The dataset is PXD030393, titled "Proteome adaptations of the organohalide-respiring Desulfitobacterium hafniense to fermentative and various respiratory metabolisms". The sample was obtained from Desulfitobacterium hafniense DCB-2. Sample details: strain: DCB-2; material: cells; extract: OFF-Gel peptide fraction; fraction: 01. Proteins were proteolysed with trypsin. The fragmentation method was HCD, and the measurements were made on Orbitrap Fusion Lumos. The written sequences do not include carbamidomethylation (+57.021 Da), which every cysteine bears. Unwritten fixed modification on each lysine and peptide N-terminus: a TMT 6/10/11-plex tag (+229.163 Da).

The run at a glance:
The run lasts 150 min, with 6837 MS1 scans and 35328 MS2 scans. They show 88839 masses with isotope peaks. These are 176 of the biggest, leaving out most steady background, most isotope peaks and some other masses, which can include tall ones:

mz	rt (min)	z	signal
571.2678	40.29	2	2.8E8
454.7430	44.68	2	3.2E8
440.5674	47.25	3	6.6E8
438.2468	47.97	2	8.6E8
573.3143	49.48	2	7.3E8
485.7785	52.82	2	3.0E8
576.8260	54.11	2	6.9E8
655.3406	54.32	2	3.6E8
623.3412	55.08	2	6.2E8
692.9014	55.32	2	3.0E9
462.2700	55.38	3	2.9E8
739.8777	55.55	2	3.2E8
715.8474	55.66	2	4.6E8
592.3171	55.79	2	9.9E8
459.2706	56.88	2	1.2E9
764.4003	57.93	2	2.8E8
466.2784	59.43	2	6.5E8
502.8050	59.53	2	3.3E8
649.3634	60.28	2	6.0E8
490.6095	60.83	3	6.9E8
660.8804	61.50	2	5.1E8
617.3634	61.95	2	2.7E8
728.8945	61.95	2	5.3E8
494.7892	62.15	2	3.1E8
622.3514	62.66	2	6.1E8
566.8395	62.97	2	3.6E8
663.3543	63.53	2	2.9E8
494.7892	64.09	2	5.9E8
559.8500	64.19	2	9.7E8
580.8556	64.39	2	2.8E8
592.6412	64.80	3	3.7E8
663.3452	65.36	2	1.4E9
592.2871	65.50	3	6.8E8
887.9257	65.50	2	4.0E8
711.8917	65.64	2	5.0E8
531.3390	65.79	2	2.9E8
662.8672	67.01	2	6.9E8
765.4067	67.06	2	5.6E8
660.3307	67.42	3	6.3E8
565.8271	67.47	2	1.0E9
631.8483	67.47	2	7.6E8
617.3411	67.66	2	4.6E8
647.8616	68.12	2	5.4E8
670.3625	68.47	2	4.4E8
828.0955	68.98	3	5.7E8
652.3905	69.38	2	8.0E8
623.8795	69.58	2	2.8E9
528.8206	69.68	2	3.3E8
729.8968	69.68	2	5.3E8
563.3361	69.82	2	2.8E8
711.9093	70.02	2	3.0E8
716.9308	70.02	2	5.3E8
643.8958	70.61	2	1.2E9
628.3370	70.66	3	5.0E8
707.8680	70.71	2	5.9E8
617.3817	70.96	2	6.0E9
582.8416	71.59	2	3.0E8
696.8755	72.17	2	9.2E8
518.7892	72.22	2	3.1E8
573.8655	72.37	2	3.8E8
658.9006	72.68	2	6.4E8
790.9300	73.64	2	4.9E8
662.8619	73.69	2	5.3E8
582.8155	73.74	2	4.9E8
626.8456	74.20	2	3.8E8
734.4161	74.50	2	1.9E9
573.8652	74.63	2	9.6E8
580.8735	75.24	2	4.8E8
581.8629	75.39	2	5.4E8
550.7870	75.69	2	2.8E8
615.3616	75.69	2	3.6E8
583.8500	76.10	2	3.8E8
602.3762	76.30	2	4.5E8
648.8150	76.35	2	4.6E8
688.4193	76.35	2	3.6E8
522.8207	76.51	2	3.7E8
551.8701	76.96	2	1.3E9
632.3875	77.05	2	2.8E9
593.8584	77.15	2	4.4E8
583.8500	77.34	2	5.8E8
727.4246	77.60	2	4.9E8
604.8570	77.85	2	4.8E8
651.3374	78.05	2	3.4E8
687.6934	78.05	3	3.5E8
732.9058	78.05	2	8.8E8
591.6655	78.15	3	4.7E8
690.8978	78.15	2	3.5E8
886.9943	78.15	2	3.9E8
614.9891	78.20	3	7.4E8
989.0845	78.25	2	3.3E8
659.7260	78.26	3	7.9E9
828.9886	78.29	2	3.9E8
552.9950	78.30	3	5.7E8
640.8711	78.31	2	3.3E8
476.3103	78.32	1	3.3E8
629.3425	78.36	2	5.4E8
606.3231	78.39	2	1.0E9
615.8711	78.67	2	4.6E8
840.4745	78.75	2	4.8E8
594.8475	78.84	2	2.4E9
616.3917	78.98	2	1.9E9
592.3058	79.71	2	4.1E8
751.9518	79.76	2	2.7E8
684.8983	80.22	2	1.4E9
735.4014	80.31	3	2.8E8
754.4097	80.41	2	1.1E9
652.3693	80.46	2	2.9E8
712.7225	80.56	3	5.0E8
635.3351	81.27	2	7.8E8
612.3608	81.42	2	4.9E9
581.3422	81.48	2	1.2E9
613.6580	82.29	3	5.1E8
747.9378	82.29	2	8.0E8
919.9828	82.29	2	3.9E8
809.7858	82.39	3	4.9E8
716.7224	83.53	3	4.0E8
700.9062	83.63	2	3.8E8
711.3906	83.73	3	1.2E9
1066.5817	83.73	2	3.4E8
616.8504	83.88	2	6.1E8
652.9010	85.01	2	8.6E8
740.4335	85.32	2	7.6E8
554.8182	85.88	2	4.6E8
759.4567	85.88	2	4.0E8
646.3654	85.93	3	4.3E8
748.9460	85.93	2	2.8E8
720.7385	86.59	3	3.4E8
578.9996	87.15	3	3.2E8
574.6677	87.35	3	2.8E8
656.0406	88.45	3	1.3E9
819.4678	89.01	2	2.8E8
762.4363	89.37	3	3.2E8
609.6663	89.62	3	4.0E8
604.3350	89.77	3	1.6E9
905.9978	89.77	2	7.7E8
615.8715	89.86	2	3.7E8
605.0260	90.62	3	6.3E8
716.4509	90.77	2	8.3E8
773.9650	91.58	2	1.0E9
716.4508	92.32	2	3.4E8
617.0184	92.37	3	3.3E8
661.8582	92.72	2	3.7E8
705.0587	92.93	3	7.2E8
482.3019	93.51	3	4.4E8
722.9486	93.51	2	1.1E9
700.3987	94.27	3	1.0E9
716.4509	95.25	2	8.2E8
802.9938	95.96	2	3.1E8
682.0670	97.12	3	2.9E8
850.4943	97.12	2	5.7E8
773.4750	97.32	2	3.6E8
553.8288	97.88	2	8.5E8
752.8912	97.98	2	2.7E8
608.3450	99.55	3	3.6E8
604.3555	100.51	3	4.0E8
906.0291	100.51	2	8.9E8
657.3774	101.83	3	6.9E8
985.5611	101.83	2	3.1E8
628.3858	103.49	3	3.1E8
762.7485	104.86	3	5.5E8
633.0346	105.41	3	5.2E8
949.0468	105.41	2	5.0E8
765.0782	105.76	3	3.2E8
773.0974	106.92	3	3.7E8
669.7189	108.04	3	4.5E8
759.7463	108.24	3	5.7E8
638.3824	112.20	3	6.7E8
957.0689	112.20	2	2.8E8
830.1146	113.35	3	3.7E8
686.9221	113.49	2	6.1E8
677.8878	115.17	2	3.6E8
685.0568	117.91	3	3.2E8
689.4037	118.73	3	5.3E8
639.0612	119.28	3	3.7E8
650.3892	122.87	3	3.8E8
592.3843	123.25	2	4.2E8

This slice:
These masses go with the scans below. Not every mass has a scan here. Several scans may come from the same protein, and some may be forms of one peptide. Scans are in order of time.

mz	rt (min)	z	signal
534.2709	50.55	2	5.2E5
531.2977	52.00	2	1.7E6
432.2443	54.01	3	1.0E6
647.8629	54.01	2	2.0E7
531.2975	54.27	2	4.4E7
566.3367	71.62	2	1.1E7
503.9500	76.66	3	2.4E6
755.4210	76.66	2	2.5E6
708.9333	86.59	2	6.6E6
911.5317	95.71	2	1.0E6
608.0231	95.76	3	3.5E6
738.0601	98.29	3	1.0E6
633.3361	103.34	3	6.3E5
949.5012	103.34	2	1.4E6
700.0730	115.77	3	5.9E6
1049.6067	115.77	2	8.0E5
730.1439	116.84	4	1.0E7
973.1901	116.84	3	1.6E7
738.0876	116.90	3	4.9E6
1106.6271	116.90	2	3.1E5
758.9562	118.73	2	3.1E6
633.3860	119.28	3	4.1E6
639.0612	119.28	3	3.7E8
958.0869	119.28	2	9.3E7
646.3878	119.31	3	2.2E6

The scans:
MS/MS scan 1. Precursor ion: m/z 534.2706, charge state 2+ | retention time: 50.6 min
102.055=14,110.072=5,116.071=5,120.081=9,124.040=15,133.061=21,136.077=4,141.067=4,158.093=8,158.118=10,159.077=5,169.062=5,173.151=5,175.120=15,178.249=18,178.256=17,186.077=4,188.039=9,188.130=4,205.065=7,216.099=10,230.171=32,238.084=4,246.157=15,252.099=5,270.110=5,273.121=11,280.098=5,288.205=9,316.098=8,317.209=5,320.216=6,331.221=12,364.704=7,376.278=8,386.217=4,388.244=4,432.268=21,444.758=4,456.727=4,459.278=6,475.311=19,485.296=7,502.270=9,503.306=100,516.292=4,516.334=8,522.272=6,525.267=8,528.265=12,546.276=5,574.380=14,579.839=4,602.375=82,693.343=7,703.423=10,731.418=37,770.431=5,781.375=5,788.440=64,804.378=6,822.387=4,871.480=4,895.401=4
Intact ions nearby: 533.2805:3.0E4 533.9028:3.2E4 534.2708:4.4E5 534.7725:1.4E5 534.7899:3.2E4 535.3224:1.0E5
Peptide: TTAVEGM[Oxidation]N (0.99)
From: Large ribosomal subunit protein uL4 (rplD, B8G1W7)
Explained peaks:
immonium E	102.055
y1	133.061
internal GM[Oxidation]	205.065
y2-CH4SO	216.099
intact tag	230.171
y3-CH4SO	273.121
y2	280.098
b1	331.221
b2	432.268
a3	475.311
b3-H2O	485.296
p-CH4SO^2	502.270
b3	503.306
p-H2O^2	525.267
a4	574.380
b4	602.375
a5	703.423
b5	731.418
b6-H2O	770.431
b6	788.440
b7-CH4SO	871.480

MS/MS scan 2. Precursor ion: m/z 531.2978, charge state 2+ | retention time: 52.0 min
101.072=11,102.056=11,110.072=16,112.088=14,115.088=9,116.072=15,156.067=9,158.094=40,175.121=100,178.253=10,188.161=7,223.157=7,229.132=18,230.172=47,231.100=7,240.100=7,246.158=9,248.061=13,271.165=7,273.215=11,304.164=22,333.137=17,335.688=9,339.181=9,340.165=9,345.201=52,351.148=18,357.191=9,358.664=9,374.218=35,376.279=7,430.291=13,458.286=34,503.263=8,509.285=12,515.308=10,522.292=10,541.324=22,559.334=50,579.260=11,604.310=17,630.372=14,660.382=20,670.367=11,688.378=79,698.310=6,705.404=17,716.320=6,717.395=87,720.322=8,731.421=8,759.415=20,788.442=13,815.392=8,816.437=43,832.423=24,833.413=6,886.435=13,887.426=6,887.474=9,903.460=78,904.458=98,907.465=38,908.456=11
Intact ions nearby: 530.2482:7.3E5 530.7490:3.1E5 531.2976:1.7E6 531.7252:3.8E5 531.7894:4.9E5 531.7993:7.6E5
Peptide: DLETGAAR (0.30); or LDETGAAR (0.25); or LDTEGAAR (0.20)
The order of two neighbouring residues is in doubt.
Explained peaks for the first candidate:
immonium E	102.056
immonium R-NH3	112.088
y1-NH3	158.094
y1	175.121
y2-NH3	229.132
intact tag	230.172
internal ET	231.100
y2	246.158
b1	345.201
y4-NH3	357.191
y4	374.218
a2	430.291
b2	458.286
p-H2O^2	522.292
a3	559.334
y6	604.310
a4	660.382
b4-H2O	670.367
b4	688.378
y7	717.395
a6	788.442
b6	816.437
b7	887.474

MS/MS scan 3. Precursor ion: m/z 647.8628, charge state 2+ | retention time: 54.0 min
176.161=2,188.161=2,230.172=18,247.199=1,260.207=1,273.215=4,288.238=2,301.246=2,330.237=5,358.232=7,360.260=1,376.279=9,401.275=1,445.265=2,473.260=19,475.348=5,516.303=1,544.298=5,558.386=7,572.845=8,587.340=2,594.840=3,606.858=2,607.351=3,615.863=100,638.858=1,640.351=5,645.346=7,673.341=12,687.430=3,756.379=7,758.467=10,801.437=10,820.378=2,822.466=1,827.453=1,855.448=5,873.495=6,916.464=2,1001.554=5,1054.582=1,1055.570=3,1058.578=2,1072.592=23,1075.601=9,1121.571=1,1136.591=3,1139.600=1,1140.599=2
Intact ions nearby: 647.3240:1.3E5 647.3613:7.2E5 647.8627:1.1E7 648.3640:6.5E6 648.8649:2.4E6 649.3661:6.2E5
Peptide: QDAEM[Oxidation]VK (0.99)
From: Probable glycine dehydrogenase (decarboxylating) subunit 2 (gcvPB, B8FT30)
Explained peaks:
intact tag	230.172
a1	330.237
b1	358.232
y1	376.279
a2	445.265
b2	473.260
y2	475.348
a3	516.303
b3	544.298
y3-CH4SO	558.386
p-CH4SO^2	615.863
p-H2O^2	638.858
a4	645.346
b4	673.341
y4-CH4SO	687.430
b5-CH4SO	756.379
y5-CH4SO	758.467
b5	820.378
y5	822.466
b6-CH4SO	855.448
y6-CH4SO	873.495

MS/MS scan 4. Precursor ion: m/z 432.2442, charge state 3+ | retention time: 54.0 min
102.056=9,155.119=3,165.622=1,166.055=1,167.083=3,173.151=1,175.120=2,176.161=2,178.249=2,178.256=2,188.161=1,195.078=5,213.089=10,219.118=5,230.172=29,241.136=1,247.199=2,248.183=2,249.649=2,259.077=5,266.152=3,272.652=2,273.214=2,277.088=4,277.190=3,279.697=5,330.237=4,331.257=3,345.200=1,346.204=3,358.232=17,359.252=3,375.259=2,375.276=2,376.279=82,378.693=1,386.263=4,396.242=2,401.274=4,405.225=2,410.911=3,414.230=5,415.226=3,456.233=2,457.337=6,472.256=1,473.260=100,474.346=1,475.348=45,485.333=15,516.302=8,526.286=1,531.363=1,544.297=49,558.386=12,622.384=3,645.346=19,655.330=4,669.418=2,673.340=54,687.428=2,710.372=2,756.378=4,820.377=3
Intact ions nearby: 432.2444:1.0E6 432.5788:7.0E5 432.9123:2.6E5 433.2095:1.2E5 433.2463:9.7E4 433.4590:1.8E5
The same neutral mass as scan 3, in a different charge state and at about the same time. Recurring here: scan 3's b1, b2, b3, b4, b5, y1 and y2.
Peptide: QDAEM[Oxidation]VK (0.99)
From: Probable glycine dehydrogenase (decarboxylating) subunit 2 (gcvPB, B8FT30)
Explained peaks:
immonium E	102.056
intact tag	230.172
internal EM[Oxidation]-H2O	259.077
internal EM[Oxidation]	277.088
a1	330.237
b1	358.232
y1-NH3	359.252
y1	376.279
p-CH4SO^3	410.911
b2-NH3	456.233
y2-H2O	457.337
b2	473.260
y2	475.348
a3	516.302
b3-H2O	526.286
b3	544.297
y3-CH4SO	558.386
y3	622.384
a4	645.346
b4-H2O	655.330
b4	673.340
y4-CH4SO	687.428
b5-CH4SO	756.378
b5	820.377

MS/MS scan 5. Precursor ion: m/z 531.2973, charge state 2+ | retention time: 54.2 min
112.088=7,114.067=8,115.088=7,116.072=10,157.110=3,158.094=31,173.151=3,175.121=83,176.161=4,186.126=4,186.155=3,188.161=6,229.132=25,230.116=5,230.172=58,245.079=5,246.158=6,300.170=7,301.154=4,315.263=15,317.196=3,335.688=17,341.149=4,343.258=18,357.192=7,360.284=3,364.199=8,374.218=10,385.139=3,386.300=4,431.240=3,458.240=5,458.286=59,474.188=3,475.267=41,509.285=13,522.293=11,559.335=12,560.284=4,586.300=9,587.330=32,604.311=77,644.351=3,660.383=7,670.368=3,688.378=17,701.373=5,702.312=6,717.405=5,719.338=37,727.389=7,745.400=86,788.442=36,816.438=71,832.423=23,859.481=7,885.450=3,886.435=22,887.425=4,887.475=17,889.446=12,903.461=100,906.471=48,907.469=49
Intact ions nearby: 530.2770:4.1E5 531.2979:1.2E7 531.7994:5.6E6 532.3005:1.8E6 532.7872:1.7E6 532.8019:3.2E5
Peptide: LDETGAAR (0.99)
From: Probable glycine dehydrogenase (decarboxylating) subunit 2 (gcvPB, B8FT30)
Explained peaks:
immonium R-NH3	112.088
y1-H2O	157.110
y1-NH3	158.094
y1	175.121
y2-NH3	229.132
internal TGA	230.116
intact tag	230.172
internal DE	245.079
y2	246.158
y3-NH3	300.170
internal TGAA	301.154
a1	315.263
y3	317.196
b1	343.258
y4-NH3	357.192
y4	374.218
y5-NH3	458.240
b2	458.286
y5	475.267
p-H2O^2	522.293
a3	559.335
y6-H2O	586.300
b3	587.330
y6	604.311
a4	660.383
b4-H2O	670.368
b4	688.378
y7-NH3	702.312
a5	717.405
y7	719.338
b5-H2O	727.389
b5	745.400
a6	788.442
b6	816.438
a7	859.481
b7	887.475

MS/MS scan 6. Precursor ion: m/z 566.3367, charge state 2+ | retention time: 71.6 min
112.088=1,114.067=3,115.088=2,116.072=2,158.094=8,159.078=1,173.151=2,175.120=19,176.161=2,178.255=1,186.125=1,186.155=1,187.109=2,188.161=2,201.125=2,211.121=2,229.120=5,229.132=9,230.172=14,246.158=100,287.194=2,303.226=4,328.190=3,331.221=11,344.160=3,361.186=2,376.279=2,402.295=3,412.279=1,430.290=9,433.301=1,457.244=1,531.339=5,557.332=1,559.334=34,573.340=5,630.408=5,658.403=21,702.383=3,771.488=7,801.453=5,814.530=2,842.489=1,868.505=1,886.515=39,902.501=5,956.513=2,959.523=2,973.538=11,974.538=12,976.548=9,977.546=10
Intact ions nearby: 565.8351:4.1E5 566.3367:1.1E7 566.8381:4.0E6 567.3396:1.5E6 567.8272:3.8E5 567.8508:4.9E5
Peptide: TVEVLDAR (0.99)
From: Golgi phosphoprotein 3 (Dhaf_0784, B8FWW2)
Explained peaks:
immonium R-NH3	112.088
y1-NH3	158.094
y1	175.120
internal VE-CO	201.125
internal VE	229.120
y2-NH3	229.132
intact tag	230.172
y2	246.158
a1	303.226
internal VEV	328.190
b1	331.221
y3-NH3	344.160
y3	361.186
a2	402.295
b2-H2O	412.279
b2	430.290
y4-NH3	457.244
a3	531.339
p-H2O^2	557.332
b3	559.334
y5	573.340
a4	630.408
b4	658.403
y6	702.383
b5	771.488
y7	801.453
b6-H2O	868.505
b6	886.515

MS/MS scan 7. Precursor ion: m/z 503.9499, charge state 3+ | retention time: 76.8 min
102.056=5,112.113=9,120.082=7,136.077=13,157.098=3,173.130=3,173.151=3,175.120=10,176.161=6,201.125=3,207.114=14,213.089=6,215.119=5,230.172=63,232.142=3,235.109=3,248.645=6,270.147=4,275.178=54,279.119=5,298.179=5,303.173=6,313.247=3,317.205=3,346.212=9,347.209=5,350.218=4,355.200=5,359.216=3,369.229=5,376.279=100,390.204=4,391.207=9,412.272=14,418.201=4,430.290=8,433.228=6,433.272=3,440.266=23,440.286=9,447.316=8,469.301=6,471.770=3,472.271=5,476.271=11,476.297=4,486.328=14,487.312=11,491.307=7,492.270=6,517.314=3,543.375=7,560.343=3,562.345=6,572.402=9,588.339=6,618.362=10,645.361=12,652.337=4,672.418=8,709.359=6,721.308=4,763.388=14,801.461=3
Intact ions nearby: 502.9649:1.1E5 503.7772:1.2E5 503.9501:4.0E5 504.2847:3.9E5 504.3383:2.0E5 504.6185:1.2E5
Peptide: SLLEEM[Oxidation]ADK (0.99)
From: Golgi phosphoprotein 3 (Dhaf_0784, B8FWW2)
Explained peaks:
immonium E	102.056
intact tag	230.172
b1	317.205
y1	376.279
b2	430.290
y2	491.307
b3	543.375
y3	562.345
b4	672.418
b5	801.461

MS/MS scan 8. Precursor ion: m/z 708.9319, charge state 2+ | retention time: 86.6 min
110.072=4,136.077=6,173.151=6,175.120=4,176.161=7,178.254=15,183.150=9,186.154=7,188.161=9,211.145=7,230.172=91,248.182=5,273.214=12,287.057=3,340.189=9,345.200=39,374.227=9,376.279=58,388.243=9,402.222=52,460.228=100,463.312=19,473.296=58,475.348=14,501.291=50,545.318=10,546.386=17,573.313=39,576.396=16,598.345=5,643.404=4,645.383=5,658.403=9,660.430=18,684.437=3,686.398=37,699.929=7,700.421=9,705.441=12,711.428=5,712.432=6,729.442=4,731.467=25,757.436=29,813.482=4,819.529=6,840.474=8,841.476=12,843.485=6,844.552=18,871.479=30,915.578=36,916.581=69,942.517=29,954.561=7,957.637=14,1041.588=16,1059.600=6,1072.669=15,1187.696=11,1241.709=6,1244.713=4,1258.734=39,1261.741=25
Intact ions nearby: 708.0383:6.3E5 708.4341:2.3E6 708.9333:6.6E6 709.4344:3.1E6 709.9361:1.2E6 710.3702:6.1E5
Peptide: DDILANAVK (0.99)
From: Golgi phosphoprotein 3 (Dhaf_0784, B8FWW2)
Explained peaks:
intact tag	230.172
b1	345.200
y1	376.279
b2	460.228
y2	475.348
a3	545.318
y3	546.386
b3	573.313
y4-NH3	643.404
a4	658.403
y4	660.430
b4	686.398
p-H2O^2	699.929
p-NH3^2	700.421
a5	729.442
y5	731.467
b5	757.436
a6	843.485
y6	844.552
b6	871.479
b7	942.517
y7	957.637
b8	1041.588
y8	1072.669

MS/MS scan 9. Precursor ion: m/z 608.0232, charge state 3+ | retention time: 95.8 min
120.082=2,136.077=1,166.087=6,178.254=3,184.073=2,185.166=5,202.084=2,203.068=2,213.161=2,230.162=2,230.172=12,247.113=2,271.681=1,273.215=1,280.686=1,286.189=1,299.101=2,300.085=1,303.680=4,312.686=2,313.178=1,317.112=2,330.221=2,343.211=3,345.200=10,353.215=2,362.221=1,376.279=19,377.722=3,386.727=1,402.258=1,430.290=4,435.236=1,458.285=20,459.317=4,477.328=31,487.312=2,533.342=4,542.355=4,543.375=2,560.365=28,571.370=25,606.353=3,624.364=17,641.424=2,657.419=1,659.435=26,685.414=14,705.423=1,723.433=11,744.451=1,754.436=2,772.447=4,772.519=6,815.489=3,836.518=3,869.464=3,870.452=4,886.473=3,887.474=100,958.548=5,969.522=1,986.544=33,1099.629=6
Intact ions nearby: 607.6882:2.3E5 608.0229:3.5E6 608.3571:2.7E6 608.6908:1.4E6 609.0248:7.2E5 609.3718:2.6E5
Peptide: DLLNSDVIVM[Oxidation]TK (0.99)
From: Large ribosomal subunit protein uL4 (rplD, B8G1W7)
Explained peaks:
internal NS-H2O	184.073
internal VI-CO	185.166
internal NS	202.084
internal SD	203.068
internal VI	213.161
y2-H2O^2	230.162
intact tag	230.172
internal VM[Oxidation]	247.113
y3-CH4SO^2	280.686
internal NSD-H2O	299.101
y3-H2O^2	303.680
y3^2	312.686
internal NSD	317.112
y4-CH4SO^2	330.221
b1	345.200
y4-H2O^2	353.215
y4^2	362.221
y1	376.279
a2	430.290
b2	458.285
y2-H2O	459.317
y2	477.328
a3	543.375
y3-CH4SO	560.365
b3	571.370
y3-H2O	606.353
y3	624.364
a4	657.419
y4-CH4SO	659.435
b4	685.414
y4-H2O	705.423
y4	723.433
a5	744.451
b5-H2O	754.436
b5	772.447
y5-CH4SO	772.519
y5	836.518
b6-H2O	869.464
b6-NH3	870.452
b6	887.474
a7	958.548
b7-NH3	969.522
b7	986.544
b8	1099.629

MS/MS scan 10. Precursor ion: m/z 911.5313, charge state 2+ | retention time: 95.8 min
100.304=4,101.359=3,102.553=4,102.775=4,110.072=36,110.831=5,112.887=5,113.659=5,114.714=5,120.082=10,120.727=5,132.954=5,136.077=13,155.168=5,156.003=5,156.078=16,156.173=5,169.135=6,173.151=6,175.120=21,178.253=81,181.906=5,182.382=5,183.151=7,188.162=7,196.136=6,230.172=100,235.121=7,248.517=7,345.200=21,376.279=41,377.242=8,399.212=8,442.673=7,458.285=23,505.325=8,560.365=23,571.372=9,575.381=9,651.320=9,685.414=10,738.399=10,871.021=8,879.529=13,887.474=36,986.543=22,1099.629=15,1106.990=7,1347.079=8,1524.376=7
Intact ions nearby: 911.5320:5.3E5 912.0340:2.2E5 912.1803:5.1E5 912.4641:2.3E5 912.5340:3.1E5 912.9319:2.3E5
The same neutral mass as scan 9, in a different charge state and at about the same time. Recurring here: scan 9's b1, b2, b3, b4, b6, b7, b8 and y1.
Peptide: DLLNSDVIVM[Oxidation]TK (0.99)
From: Large ribosomal subunit protein uL4 (rplD, B8G1W7)
Explained peaks:
intact tag	230.172
b1	345.200
y1	376.279
b2	458.285
y3-CH4SO	560.365
b3	571.372
b4	685.414
p-CH4SO^2	879.529
b6	887.474
b7	986.543
b8	1099.629

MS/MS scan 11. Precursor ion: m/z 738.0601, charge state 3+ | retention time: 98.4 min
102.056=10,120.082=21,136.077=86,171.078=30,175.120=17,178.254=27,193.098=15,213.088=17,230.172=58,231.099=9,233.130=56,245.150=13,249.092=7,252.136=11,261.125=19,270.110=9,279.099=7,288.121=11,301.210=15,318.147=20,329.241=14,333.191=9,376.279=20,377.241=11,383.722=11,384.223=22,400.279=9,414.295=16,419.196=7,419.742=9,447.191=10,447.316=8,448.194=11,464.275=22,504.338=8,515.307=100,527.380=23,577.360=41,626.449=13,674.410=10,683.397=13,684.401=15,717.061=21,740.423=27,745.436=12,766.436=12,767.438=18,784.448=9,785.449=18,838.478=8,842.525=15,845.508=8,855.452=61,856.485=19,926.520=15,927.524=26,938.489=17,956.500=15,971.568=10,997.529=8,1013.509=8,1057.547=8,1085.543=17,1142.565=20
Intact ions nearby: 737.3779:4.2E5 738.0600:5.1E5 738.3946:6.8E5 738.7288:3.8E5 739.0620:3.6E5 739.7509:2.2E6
Peptide: ALIVTDEFM[Oxidation]ETIDRSAR (0.90)
From: Large ribosomal subunit protein uL4 (rplD, B8G1W7)
Explained peaks:
immonium E	102.056
immonium F	120.082
y1	175.120
intact tag	230.172
y4^2	245.150
b1	301.210
y3	333.191
b2	414.295
b3	527.380
b4	626.449
b6	842.525
b7	971.568

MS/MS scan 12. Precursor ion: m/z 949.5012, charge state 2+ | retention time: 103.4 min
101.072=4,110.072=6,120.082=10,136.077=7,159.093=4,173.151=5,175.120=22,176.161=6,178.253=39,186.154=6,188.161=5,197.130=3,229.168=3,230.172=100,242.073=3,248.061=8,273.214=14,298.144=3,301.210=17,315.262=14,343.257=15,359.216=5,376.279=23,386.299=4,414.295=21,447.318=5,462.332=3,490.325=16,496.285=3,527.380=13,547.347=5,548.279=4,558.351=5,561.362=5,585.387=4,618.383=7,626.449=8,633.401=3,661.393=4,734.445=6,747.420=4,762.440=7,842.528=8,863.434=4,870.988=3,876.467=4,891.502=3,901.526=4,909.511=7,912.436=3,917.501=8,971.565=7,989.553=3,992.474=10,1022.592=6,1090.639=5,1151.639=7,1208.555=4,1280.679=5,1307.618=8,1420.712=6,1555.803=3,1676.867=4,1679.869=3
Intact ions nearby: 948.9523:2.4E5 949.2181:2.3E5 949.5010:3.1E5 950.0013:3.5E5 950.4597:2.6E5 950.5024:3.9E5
Against scan 11, this peptide measures about 314.17 Da lighter. Recurring here: scan 11's b1, b2, b3, b4, b6, b7 and y1.
Peptide: ALIVTDEFM[Oxidation]ETIDR (0.99)
From: Large ribosomal subunit protein uL4 (rplD, B8G1W7)
Explained peaks:
immonium F	120.082
y1	175.120
intact tag	230.172
a1	273.214
b1	301.210
a2	386.299
b2	414.295
b3	527.380
b4	626.449
b6	842.528
y7-CH4SO	863.434
p-CH4SO^2	917.501
b7	971.565
y8-CH4SO	992.474
y10-CH4SO	1208.555
y11-CH4SO	1307.618
y12-CH4SO	1420.712
Looks chimeric with: IFGNTFLEEGANK/2 at m/z 949.53, with y1 376.279, b2 490.325, b3 547.347, y3 561.362, y4 618.383, b4 661.393, b5 762.440, y6 876.467, b6 909.511, y7 989.553, b7 1022.592, b8 1151.639, b9 1280.679, y12 1555.803

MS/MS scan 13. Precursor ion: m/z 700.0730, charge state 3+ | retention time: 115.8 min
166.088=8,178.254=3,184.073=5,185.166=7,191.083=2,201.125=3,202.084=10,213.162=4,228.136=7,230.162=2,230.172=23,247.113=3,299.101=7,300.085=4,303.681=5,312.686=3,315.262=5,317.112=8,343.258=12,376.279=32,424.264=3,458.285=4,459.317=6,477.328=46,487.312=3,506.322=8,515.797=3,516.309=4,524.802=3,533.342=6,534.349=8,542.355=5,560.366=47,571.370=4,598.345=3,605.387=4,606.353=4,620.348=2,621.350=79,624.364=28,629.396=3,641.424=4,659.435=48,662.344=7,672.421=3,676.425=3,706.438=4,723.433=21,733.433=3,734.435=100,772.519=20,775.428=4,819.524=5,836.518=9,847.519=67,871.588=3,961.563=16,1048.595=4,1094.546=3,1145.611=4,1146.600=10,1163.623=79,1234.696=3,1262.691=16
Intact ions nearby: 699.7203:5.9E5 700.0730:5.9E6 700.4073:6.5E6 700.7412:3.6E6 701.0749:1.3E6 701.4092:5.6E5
Relative to scan 10, the neutral mass is about 276.15 Da heavier. Recurring here: scan 10's y1. Shifted by that mass: scan 10's b1 to 621.350 (b3 here), b2 to 734.435 (b4 here), b3 to 847.519 (b5 here), b4 to 961.563 (b6 here), b6 to 1163.623 (b8 here).
Peptide: IYDLLNSDVIVM[Oxidation]TK (0.99)
From: Large ribosomal subunit protein uL4 (rplD, B8G1W7)
Explained peaks:
internal NS-H2O	184.073
internal VI-CO	185.166
internal NS	202.084
internal VI	213.162
internal LN	228.136
y2-H2O^2	230.162
intact tag	230.172
internal VM[Oxidation]	247.113
internal NSD-H2O	299.101
y3-H2O^2	303.681
y3^2	312.686
a1	315.262
internal NSD	317.112
b1	343.258
y1	376.279
y2-H2O	459.317
y2	477.328
b2	506.322
y3-CH4SO	560.366
y3-H2O	606.353
b3	621.350
y3	624.364
y4-CH4SO	659.435
a4	706.438
y4	723.433
b4	734.435
y5-CH4SO	772.519
a5	819.524
y5	836.518
b5	847.519
y6-CH4SO	871.588
b6	961.563
b7	1048.595
b8-H2O	1145.611
b8-NH3	1146.600
b8	1163.623
a9	1234.696
b9	1262.691

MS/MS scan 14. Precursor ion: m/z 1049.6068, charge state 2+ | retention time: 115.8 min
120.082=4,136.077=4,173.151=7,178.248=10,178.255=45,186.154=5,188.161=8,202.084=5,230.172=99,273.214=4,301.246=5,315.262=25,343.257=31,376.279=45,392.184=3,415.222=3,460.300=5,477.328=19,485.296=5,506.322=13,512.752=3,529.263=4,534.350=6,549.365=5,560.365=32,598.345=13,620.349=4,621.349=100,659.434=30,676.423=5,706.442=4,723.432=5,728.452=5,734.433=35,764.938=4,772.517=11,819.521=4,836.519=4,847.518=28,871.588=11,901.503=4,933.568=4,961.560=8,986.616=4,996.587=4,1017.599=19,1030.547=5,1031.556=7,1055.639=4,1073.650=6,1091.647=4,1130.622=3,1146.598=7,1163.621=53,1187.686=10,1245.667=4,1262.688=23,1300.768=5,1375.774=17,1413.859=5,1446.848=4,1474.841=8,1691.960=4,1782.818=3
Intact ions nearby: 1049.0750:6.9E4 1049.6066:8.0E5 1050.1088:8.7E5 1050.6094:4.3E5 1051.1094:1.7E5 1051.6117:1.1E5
Same neutral mass as scan 13, at another charge and at about the same time. Shared peaks include that scan's b5, b6, b8, b9, y1, y2, y4 and y5.
Peptide: IYDLLNSDVIVM[Oxidation]TK (0.99)
From: Large ribosomal subunit protein uL4 (rplD, B8G1W7)
Explained peaks:
immonium Y	136.077
internal NS	202.084
intact tag	230.172
a1	315.262
b1	343.257
y1	376.279
internal YDL	392.184
internal SDVI	415.222
y2-NH3	460.300
y2	477.328
b2	506.322
y3-CH4SO	560.365
b3	621.349
y4-CH4SO	659.434
a4	706.442
y4	723.432
b4	734.433
y5-CH4SO	772.517
a5	819.521
y5	836.519
b5	847.518
y6-CH4SO	871.588
a6	933.568
b6	961.560
y7-CH4SO	986.616
p-CH4SO^2	1017.599
y8-CH4SO	1073.650
b8-NH3	1146.598
b8	1163.621
y9-CH4SO	1187.686
b9-NH3	1245.667
b9	1262.688
y10-CH4SO	1300.768
b10	1375.774
y11-CH4SO	1413.859
a11	1446.848
b11	1474.841
y13-CH4SO	1691.960

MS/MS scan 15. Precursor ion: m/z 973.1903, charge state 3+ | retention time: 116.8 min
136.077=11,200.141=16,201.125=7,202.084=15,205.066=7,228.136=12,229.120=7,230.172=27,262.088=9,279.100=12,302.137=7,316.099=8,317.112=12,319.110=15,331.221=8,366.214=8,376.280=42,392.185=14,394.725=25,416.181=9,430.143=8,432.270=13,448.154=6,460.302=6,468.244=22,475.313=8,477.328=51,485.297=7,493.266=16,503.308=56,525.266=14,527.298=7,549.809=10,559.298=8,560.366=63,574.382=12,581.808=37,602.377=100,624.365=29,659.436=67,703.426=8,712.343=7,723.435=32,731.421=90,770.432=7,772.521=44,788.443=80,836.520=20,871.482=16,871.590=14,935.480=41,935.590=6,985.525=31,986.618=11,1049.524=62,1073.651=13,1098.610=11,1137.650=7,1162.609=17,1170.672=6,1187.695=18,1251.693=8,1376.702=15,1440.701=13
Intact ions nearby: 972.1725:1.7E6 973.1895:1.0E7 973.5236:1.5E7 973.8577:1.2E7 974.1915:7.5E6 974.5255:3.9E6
Compared with scan 14, the neutral mass is about 819.35 Da heavier. Recurring here: scan 14's y1, y2, y4 and y5. Moved by the same mass: scan 14's b1 to 1162.609 (b9 here), b3 to 1440.701 (b11 here).
Peptide: TTAVEGM[Oxidation]NIYDLLNSDVIVM[Oxidation]TK (0.99)
From: Large ribosomal subunit protein uL4 (rplD, B8G1W7)
Explained peaks:
immonium Y	136.077
internal NI-CO	200.141
internal VE-CO	201.125
internal NS	202.084
internal GM[Oxidation]	205.066
internal NI	228.136
internal VE	229.120
intact tag	230.172
internal M[Oxidation]N	262.088
internal YD	279.100
internal SDV	302.137
internal NSD	317.112
internal GM[Oxidation]N	319.110
b1	331.221
y1	376.280
internal IYD	392.185
internal NSDV	416.181
b2	432.270
internal EGM[Oxidation]N	448.154
y2-NH3	460.302
a3	475.313
y2	477.328
b3-H2O	485.297
b3	503.308
y3-CH4SO	560.366
a4	574.382
b4	602.377
y3	624.365
y4-CH4SO	659.436
a5	703.426
y4	723.435
b5	731.421
b6-H2O	770.432
y5-CH4SO	772.521
b6	788.443
y5	836.520
b7-CH4SO	871.482
y6-CH4SO	871.590
b7	935.480
y6	935.590
b8-CH4SO	985.525
y7-CH4SO	986.618
b8	1049.524
y8-CH4SO	1073.651
b9-CH4SO	1098.610
y8	1137.650
b9	1162.609
y9-CH4SO	1187.695
y9	1251.693
b11-CH4SO	1376.702
b11	1440.701

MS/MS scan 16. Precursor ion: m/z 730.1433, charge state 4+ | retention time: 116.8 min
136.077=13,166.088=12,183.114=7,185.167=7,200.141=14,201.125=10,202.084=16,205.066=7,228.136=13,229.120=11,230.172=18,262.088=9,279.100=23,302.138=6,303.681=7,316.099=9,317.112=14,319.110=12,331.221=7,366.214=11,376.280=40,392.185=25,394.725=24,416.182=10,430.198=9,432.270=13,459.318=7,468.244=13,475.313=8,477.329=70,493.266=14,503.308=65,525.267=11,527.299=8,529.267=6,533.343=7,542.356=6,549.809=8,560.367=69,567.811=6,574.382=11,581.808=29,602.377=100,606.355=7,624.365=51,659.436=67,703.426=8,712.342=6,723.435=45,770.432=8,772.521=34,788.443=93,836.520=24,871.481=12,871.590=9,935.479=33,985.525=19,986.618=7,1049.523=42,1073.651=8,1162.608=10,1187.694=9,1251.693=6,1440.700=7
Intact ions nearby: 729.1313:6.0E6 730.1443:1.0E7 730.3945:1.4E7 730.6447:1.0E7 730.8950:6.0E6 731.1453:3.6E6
Same neutral mass as scan 15, in a different charge state and at about the same time. The peaks in common include scan 15's b9, b11, y1, y2, y3, y4, y5 and y9.
Peptide: TTAVEGM[Oxidation]NIYDLLNSDVIVM[Oxidation]TK (0.99)
From: Large ribosomal subunit protein uL4 (rplD, B8G1W7)
Explained peaks:
immonium Y	136.077
internal NI-CO	200.141
internal VE-CO	201.125
internal NS	202.084
internal GM[Oxidation]	205.066
internal NI	228.136
internal VE	229.120
intact tag	230.172
internal M[Oxidation]N	262.088
internal YD	279.100
internal SDV	302.138
y3-H2O^2	303.681
internal NSD	317.112
internal GM[Oxidation]N	319.110
b1	331.221
y1	376.280
internal IYD	392.185
internal NSDV	416.182
internal LNSD	430.198
b2	432.270
y2-H2O	459.318
a3	475.313
y2	477.329
b3	503.308
y3-CH4SO	560.367
a4	574.382
b4	602.377
y3-H2O	606.355
y3	624.365
y4-CH4SO	659.436
y4	723.435
b6-H2O	770.432
y5-CH4SO	772.521
b6	788.443
y5	836.520
b7-CH4SO	871.481
y6-CH4SO	871.590
b7	935.479
b8-CH4SO	985.525
y7-CH4SO	986.618
b8	1049.523
y8-CH4SO	1073.651
b9	1162.608
y9-CH4SO	1187.694
y9	1251.693
b11	1440.700

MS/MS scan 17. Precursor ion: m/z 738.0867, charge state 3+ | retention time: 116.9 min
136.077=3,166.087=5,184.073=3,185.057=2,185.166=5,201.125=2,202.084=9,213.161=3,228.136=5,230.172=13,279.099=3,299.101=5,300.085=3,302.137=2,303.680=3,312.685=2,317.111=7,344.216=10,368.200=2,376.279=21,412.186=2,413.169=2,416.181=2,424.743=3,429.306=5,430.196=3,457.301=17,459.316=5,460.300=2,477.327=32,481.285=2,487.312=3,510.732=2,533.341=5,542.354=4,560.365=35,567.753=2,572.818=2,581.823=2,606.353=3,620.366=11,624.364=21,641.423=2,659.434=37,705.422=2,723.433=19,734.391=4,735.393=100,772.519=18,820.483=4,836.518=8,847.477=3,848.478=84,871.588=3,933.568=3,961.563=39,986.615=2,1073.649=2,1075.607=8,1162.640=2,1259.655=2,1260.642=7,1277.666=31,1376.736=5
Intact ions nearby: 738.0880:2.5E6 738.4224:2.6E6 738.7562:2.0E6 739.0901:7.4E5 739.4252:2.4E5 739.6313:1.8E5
Compared with scan 14, the neutral mass is about 114.04 Da heavier. Recurring here: that scan's y1, y2, y4 and y5. Moved by the same mass: that scan's b1 to 457.301 (b2 here), b2 to 620.366 (b3 here), b3 to 735.393 (b4 here), b4 to 848.478 (b5 here), b5 to 961.563 (b6 here).
Peptide: NIYDLLNSDVIVM[Oxidation]TK (0.99)
From: Large ribosomal subunit protein uL4 (rplD, B8G1W7)
Explained peaks:
immonium Y	136.077
internal NS-H2O	184.073
internal VI-CO	185.166
internal NS	202.084
internal VI	213.161
internal LN	228.136
intact tag	230.172
internal YD	279.099
internal NSD-H2O	299.101
internal SDV	302.137
y3-H2O^2	303.680
y3^2	312.685
internal NSD	317.111
b1	344.216
y1	376.279
internal NSDV	416.181
a2	429.306
internal LNSD	430.196
b2	457.301
y2-H2O	459.316
y2-NH3	460.300
y2	477.327
y3-CH4SO	560.365
y3-H2O	606.353
b3	620.366
y3	624.364
y4-CH4SO	659.434
y4-H2O	705.422
y4	723.433
b4	735.393
y5-CH4SO	772.519
a5	820.483
y5	836.518
b5	848.478
y6-CH4SO	871.588
a6	933.568
b6	961.563
y7-CH4SO	986.615
y8-CH4SO	1073.649
b7	1075.607
b8	1162.640
b9-H2O	1259.655
b9-NH3	1260.642
b9	1277.666
b10	1376.736

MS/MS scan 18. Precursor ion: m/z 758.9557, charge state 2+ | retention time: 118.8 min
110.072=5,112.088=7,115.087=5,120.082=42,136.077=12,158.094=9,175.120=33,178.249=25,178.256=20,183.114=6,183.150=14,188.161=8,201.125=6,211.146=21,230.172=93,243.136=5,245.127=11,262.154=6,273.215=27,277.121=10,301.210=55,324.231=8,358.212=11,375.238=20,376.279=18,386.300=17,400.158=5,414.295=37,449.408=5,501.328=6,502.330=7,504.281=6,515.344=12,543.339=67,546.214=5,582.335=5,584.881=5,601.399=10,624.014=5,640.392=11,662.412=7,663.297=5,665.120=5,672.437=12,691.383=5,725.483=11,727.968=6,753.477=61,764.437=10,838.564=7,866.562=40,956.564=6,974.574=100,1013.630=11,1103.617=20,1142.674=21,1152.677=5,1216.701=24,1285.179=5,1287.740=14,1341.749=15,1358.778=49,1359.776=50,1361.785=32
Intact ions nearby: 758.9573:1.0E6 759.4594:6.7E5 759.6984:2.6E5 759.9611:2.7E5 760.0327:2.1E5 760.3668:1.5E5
Peptide: ALEPLIFELSR (0.99)
From: Probable glycine dehydrogenase (decarboxylating) subunit 2 (gcvPB, B8FT30)
Explained peaks:
immonium R-NH3	112.088
immonium F	120.082
y1-NH3	158.094
y1	175.120
internal LS-H2O	183.114
internal PL-CO	183.150
internal LS	201.125
internal PL	211.146
intact tag	230.172
internal LE	243.136
y2-NH3	245.127
y2	262.154
a1	273.215
internal FE	277.121
b1	301.210
internal PLI	324.231
y3-NH3	358.212
y3	375.238
a2	386.300
b2	414.295
y4	504.281
a3	515.344
b3	543.339
b4	640.392
a5	725.483
b5	753.477
y6	764.437
a6	838.564
b6	866.562
y8-H2O	956.564
y8	974.574
b7	1013.630
y9	1103.617
b8	1142.674
y10	1216.701

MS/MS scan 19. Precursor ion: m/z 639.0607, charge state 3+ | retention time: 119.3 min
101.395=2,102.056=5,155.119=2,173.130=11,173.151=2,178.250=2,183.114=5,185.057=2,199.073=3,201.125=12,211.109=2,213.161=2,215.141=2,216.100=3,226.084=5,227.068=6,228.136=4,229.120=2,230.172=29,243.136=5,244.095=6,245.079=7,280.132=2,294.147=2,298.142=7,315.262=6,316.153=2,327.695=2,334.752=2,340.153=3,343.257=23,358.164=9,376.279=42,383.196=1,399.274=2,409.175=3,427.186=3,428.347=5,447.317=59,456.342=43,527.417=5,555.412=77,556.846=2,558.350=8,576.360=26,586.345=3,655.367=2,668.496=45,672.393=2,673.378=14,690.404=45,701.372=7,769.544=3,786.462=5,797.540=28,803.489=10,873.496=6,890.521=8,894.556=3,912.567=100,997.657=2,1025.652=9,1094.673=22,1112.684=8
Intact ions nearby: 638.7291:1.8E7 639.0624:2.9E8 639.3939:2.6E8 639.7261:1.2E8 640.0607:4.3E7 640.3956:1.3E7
Peptide: LIVLEDLSLNEAK (0.99)
From: Large ribosomal subunit protein uL4 (rplD, B8G1W7)
Explained peaks:
immonium E	102.056
internal LS-CO	173.130
internal LS-H2O	183.114
internal LS	201.125
internal IV	213.161
internal LE-CO	215.141
internal NE-CO	216.100
internal NE-H2O	226.084
internal ED-H2O	227.068
internal LN	228.136
internal DL	229.120
intact tag	230.172
internal LE	243.136
internal NE	244.095
internal ED	245.079
internal DLS-H2O	298.142
a1	315.262
internal DLS	316.153
internal LED-H2O	340.153
b1	343.257
internal LED	358.164
y1	376.279
a2	428.347
y2	447.317
b2	456.342
a3	527.417
b3	555.412
y3-H2O	558.350
y3	576.360
b4	668.496
y4-H2O	672.393
y4-NH3	673.378
y4	690.404
a5	769.544
y5-NH3	786.462
b5	797.540
y5	803.489
y6-NH3	873.496
y6	890.521
b6-H2O	894.556
b6	912.567
a7	997.657
b7	1025.652
b8-H2O	1094.673
b8	1112.684

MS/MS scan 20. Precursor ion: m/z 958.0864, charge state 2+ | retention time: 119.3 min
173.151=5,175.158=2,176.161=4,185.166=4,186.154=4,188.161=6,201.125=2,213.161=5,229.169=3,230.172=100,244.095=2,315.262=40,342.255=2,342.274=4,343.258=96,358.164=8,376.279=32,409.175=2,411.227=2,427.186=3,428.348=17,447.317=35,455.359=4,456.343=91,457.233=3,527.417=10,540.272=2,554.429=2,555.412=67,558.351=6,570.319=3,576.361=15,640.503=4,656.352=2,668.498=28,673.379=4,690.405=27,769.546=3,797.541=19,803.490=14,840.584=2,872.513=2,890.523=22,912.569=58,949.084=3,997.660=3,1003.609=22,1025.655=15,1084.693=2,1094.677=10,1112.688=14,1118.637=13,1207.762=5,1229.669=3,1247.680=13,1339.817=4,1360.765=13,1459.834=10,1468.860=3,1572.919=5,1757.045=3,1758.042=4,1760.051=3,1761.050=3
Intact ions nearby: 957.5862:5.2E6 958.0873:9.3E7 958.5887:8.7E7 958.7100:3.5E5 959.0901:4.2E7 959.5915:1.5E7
Same neutral mass as scan 19, in a different charge state and at about the same time. The peaks in common include that scan's b7, b8, y1, y2, y3, y4, y5 and y6.
Peptide: LIVLEDLSLNEAK (0.99)
From: Large ribosomal subunit protein uL4 (rplD, B8G1W7)
Explained peaks:
internal IV-CO	185.166
internal LS	201.125
internal IV	213.161
intact tag	230.172
internal NE	244.095
a1	315.262
b1	343.258
internal LED	358.164
y1	376.279
a2	428.348
y2	447.317
b2	456.343
internal VLED	457.233
a3	527.417
b3	555.412
y3-H2O	558.351
y3	576.361
a4	640.503
b4	668.498
y4-NH3	673.379
y4	690.405
a5	769.546
b5	797.541
y5	803.490
y6-H2O	872.513
y6	890.523
b6	912.569
p-H2O^2	949.084
a7	997.660
y7	1003.609
b7	1025.655
a8	1084.693
b8-H2O	1094.677
b8	1112.688
y8	1118.637
b9-H2O	1207.762
y9-H2O	1229.669
y9	1247.680
b10	1339.817
y10	1360.765
y11	1459.834
b11	1468.860
y12	1572.919

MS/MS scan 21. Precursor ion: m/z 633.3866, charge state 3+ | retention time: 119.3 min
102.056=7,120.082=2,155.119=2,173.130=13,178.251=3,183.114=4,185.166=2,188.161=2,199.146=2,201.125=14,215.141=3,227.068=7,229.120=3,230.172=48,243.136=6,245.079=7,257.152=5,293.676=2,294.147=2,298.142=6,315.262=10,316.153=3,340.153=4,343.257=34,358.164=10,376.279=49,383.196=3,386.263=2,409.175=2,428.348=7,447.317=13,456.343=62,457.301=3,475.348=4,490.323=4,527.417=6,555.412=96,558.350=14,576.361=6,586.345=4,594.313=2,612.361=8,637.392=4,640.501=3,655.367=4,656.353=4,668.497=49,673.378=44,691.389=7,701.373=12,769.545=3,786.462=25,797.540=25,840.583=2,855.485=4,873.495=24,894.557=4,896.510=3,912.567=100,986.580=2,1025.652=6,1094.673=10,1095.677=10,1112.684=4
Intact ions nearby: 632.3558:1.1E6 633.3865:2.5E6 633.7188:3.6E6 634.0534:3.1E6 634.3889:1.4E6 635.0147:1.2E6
Against scan 20, the neutral mass is about 17.02 Da lighter. The peaks in common include scan 20's b4, b5, b6, b7, b8, y1, y2 and y3. Shifted by that mass: scan 20's y4 to 673.378, y5 to 786.462, y6 to 873.495, y7 to 986.580.
Peptide: LIVLEDLSLN[Ammonia-loss]EAK (0.75)
From: Large ribosomal subunit protein uL4 (rplD, B8G1W7), if the peptide is right
Explained peaks:
immonium E	102.056
internal LS-CO	173.130
internal LS-H2O	183.114
internal LS	201.125
internal LE-CO	215.141
internal N[Ammonia-loss]E	227.068
internal DL	229.120
intact tag	230.172
internal LE	243.136
internal ED	245.079
internal SLN[Ammonia-loss]	298.142
a1	315.262
internal DLS	316.153
internal LN[Ammonia-loss]E	340.153
b1	343.257
internal LED	358.164
y1	376.279
a2	428.348
y2	447.317
b2	456.343
a3	527.417
b3	555.412
y3-H2O	558.350
y3	576.361
a4	640.501
y4-H2O	655.367
y4-NH3	656.353
b4	668.497
y4	673.378
a5	769.545
y5	786.462
b5	797.540
y6-H2O	855.485
y6	873.495
b6-H2O	894.557
b6	912.567
y7	986.580
b7	1025.652
b8-H2O	1094.673
b8-H2O+i	1095.677
b8	1112.684

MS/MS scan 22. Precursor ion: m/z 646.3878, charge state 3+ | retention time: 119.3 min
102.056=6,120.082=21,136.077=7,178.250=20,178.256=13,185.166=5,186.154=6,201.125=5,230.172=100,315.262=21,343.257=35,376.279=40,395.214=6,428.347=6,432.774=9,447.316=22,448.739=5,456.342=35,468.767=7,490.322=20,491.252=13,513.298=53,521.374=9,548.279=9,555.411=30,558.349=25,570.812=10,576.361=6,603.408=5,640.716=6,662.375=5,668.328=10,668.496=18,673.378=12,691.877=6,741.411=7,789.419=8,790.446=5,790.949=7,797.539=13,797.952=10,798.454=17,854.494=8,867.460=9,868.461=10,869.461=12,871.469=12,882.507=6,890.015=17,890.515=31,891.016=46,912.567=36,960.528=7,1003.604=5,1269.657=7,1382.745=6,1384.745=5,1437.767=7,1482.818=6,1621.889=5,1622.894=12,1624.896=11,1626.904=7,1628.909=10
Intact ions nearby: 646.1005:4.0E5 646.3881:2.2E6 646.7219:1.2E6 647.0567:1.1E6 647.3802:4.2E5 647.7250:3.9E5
Relative to scan 19, this peptide measures about 21.98 Da heavier. Shared peaks include that scan's b2, b3, b4, b5, y1, y2, y3 and y6.
Peptide: LIVLEDLSLNEAK with a sodium ion in place of a proton (+21.982 Da) (unlocalised) (0.90)
From: Large ribosomal subunit protein uL4 (rplD, B8G1W7)
Explained peaks:
immonium E	102.056
intact tag	230.172
a1	315.262
b1	343.257
y1	376.279
a2	428.347
y2	447.316
b2	456.342
b3	555.411
y3-H2O	558.349
y8^2	570.812
y3	576.361
p-NH3^3	640.716
b4	668.496
y4-NH3	673.378
y10^2	691.877
y11^2	741.411
b5	797.539
y12^2	797.952
y12^2+i	798.454
y6	890.515
y7	1003.604
y9	1269.657
y10	1382.745

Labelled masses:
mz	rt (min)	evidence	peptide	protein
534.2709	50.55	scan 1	TTAVEGM[Oxidation]N	rplD
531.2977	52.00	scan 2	DLETGAAR (only a guess)	-
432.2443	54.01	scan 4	QDAEM[Oxidation]VK	gcvPB
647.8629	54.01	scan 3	QDAEM[Oxidation]VK	gcvPB
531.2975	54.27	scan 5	LDETGAAR	gcvPB
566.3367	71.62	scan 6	TVEVLDAR	Golgi phosphoprotein 3 (B8FWW2)
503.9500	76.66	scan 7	SLLEEM[Oxidation]ADK	Golgi phosphoprotein 3 (B8FWW2)
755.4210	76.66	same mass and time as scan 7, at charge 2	SLLEEM[Oxidation]ADK	Golgi phosphoprotein 3 (B8FWW2)
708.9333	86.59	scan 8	DDILANAVK	Golgi phosphoprotein 3 (B8FWW2)
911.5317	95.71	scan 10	DLLNSDVIVM[Oxidation]TK	rplD
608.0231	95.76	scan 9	DLLNSDVIVM[Oxidation]TK	rplD
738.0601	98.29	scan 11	ALIVTDEFM[Oxidation]ETIDRSAR	rplD
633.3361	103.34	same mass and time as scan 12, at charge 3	ALIVTDEFM[Oxidation]ETIDR	rplD
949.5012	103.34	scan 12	ALIVTDEFM[Oxidation]ETIDR	rplD
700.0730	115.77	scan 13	IYDLLNSDVIVM[Oxidation]TK	rplD
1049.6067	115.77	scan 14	IYDLLNSDVIVM[Oxidation]TK	rplD
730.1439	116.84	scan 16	TTAVEGM[Oxidation]NIYDLLNSDVIVM[Oxidation]TK	rplD
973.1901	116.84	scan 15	TTAVEGM[Oxidation]NIYDLLNSDVIVM[Oxidation]TK	rplD
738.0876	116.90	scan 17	NIYDLLNSDVIVM[Oxidation]TK	rplD
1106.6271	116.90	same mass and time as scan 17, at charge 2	NIYDLLNSDVIVM[Oxidation]TK	rplD
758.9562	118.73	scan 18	ALEPLIFELSR	gcvPB
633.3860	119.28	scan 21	LIVLEDLSLN[Ammonia-loss]EAK (uncertain)	rplD, if the peptide is right
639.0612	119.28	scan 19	LIVLEDLSLNEAK	rplD
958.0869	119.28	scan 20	LIVLEDLSLNEAK	rplD
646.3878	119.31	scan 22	LIVLEDLSLNEAK plus a sodium ion in place of a proton (+21.982 Da), site not determined	rplD

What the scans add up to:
- Scans 1, 9, 10, 11, 12, 13, 14, 15, 16, 17, 19, 20 and 22: 8 peptides of Large ribosomal subunit protein uL4 (rplD, B8G1W7). These scans cover residues 123-135, 152-168 and 175-196 of its 207 residues. Scan 21 may belong here too.
- Scans 3, 4, 5 and 18: 3 peptides of Probable glycine dehydrogenase (decarboxylating) subunit 2 (gcvPB, B8FT30). These scans cover residues 3-13, 453-459 and 470-477 of its 487 residues.
- Scans 6, 7 and 8: 3 peptides of Golgi phosphoprotein 3 (Dhaf_0784, B8FWW2). These scans cover residues 52-59, 99-107 and 190-198 of its 211 residues.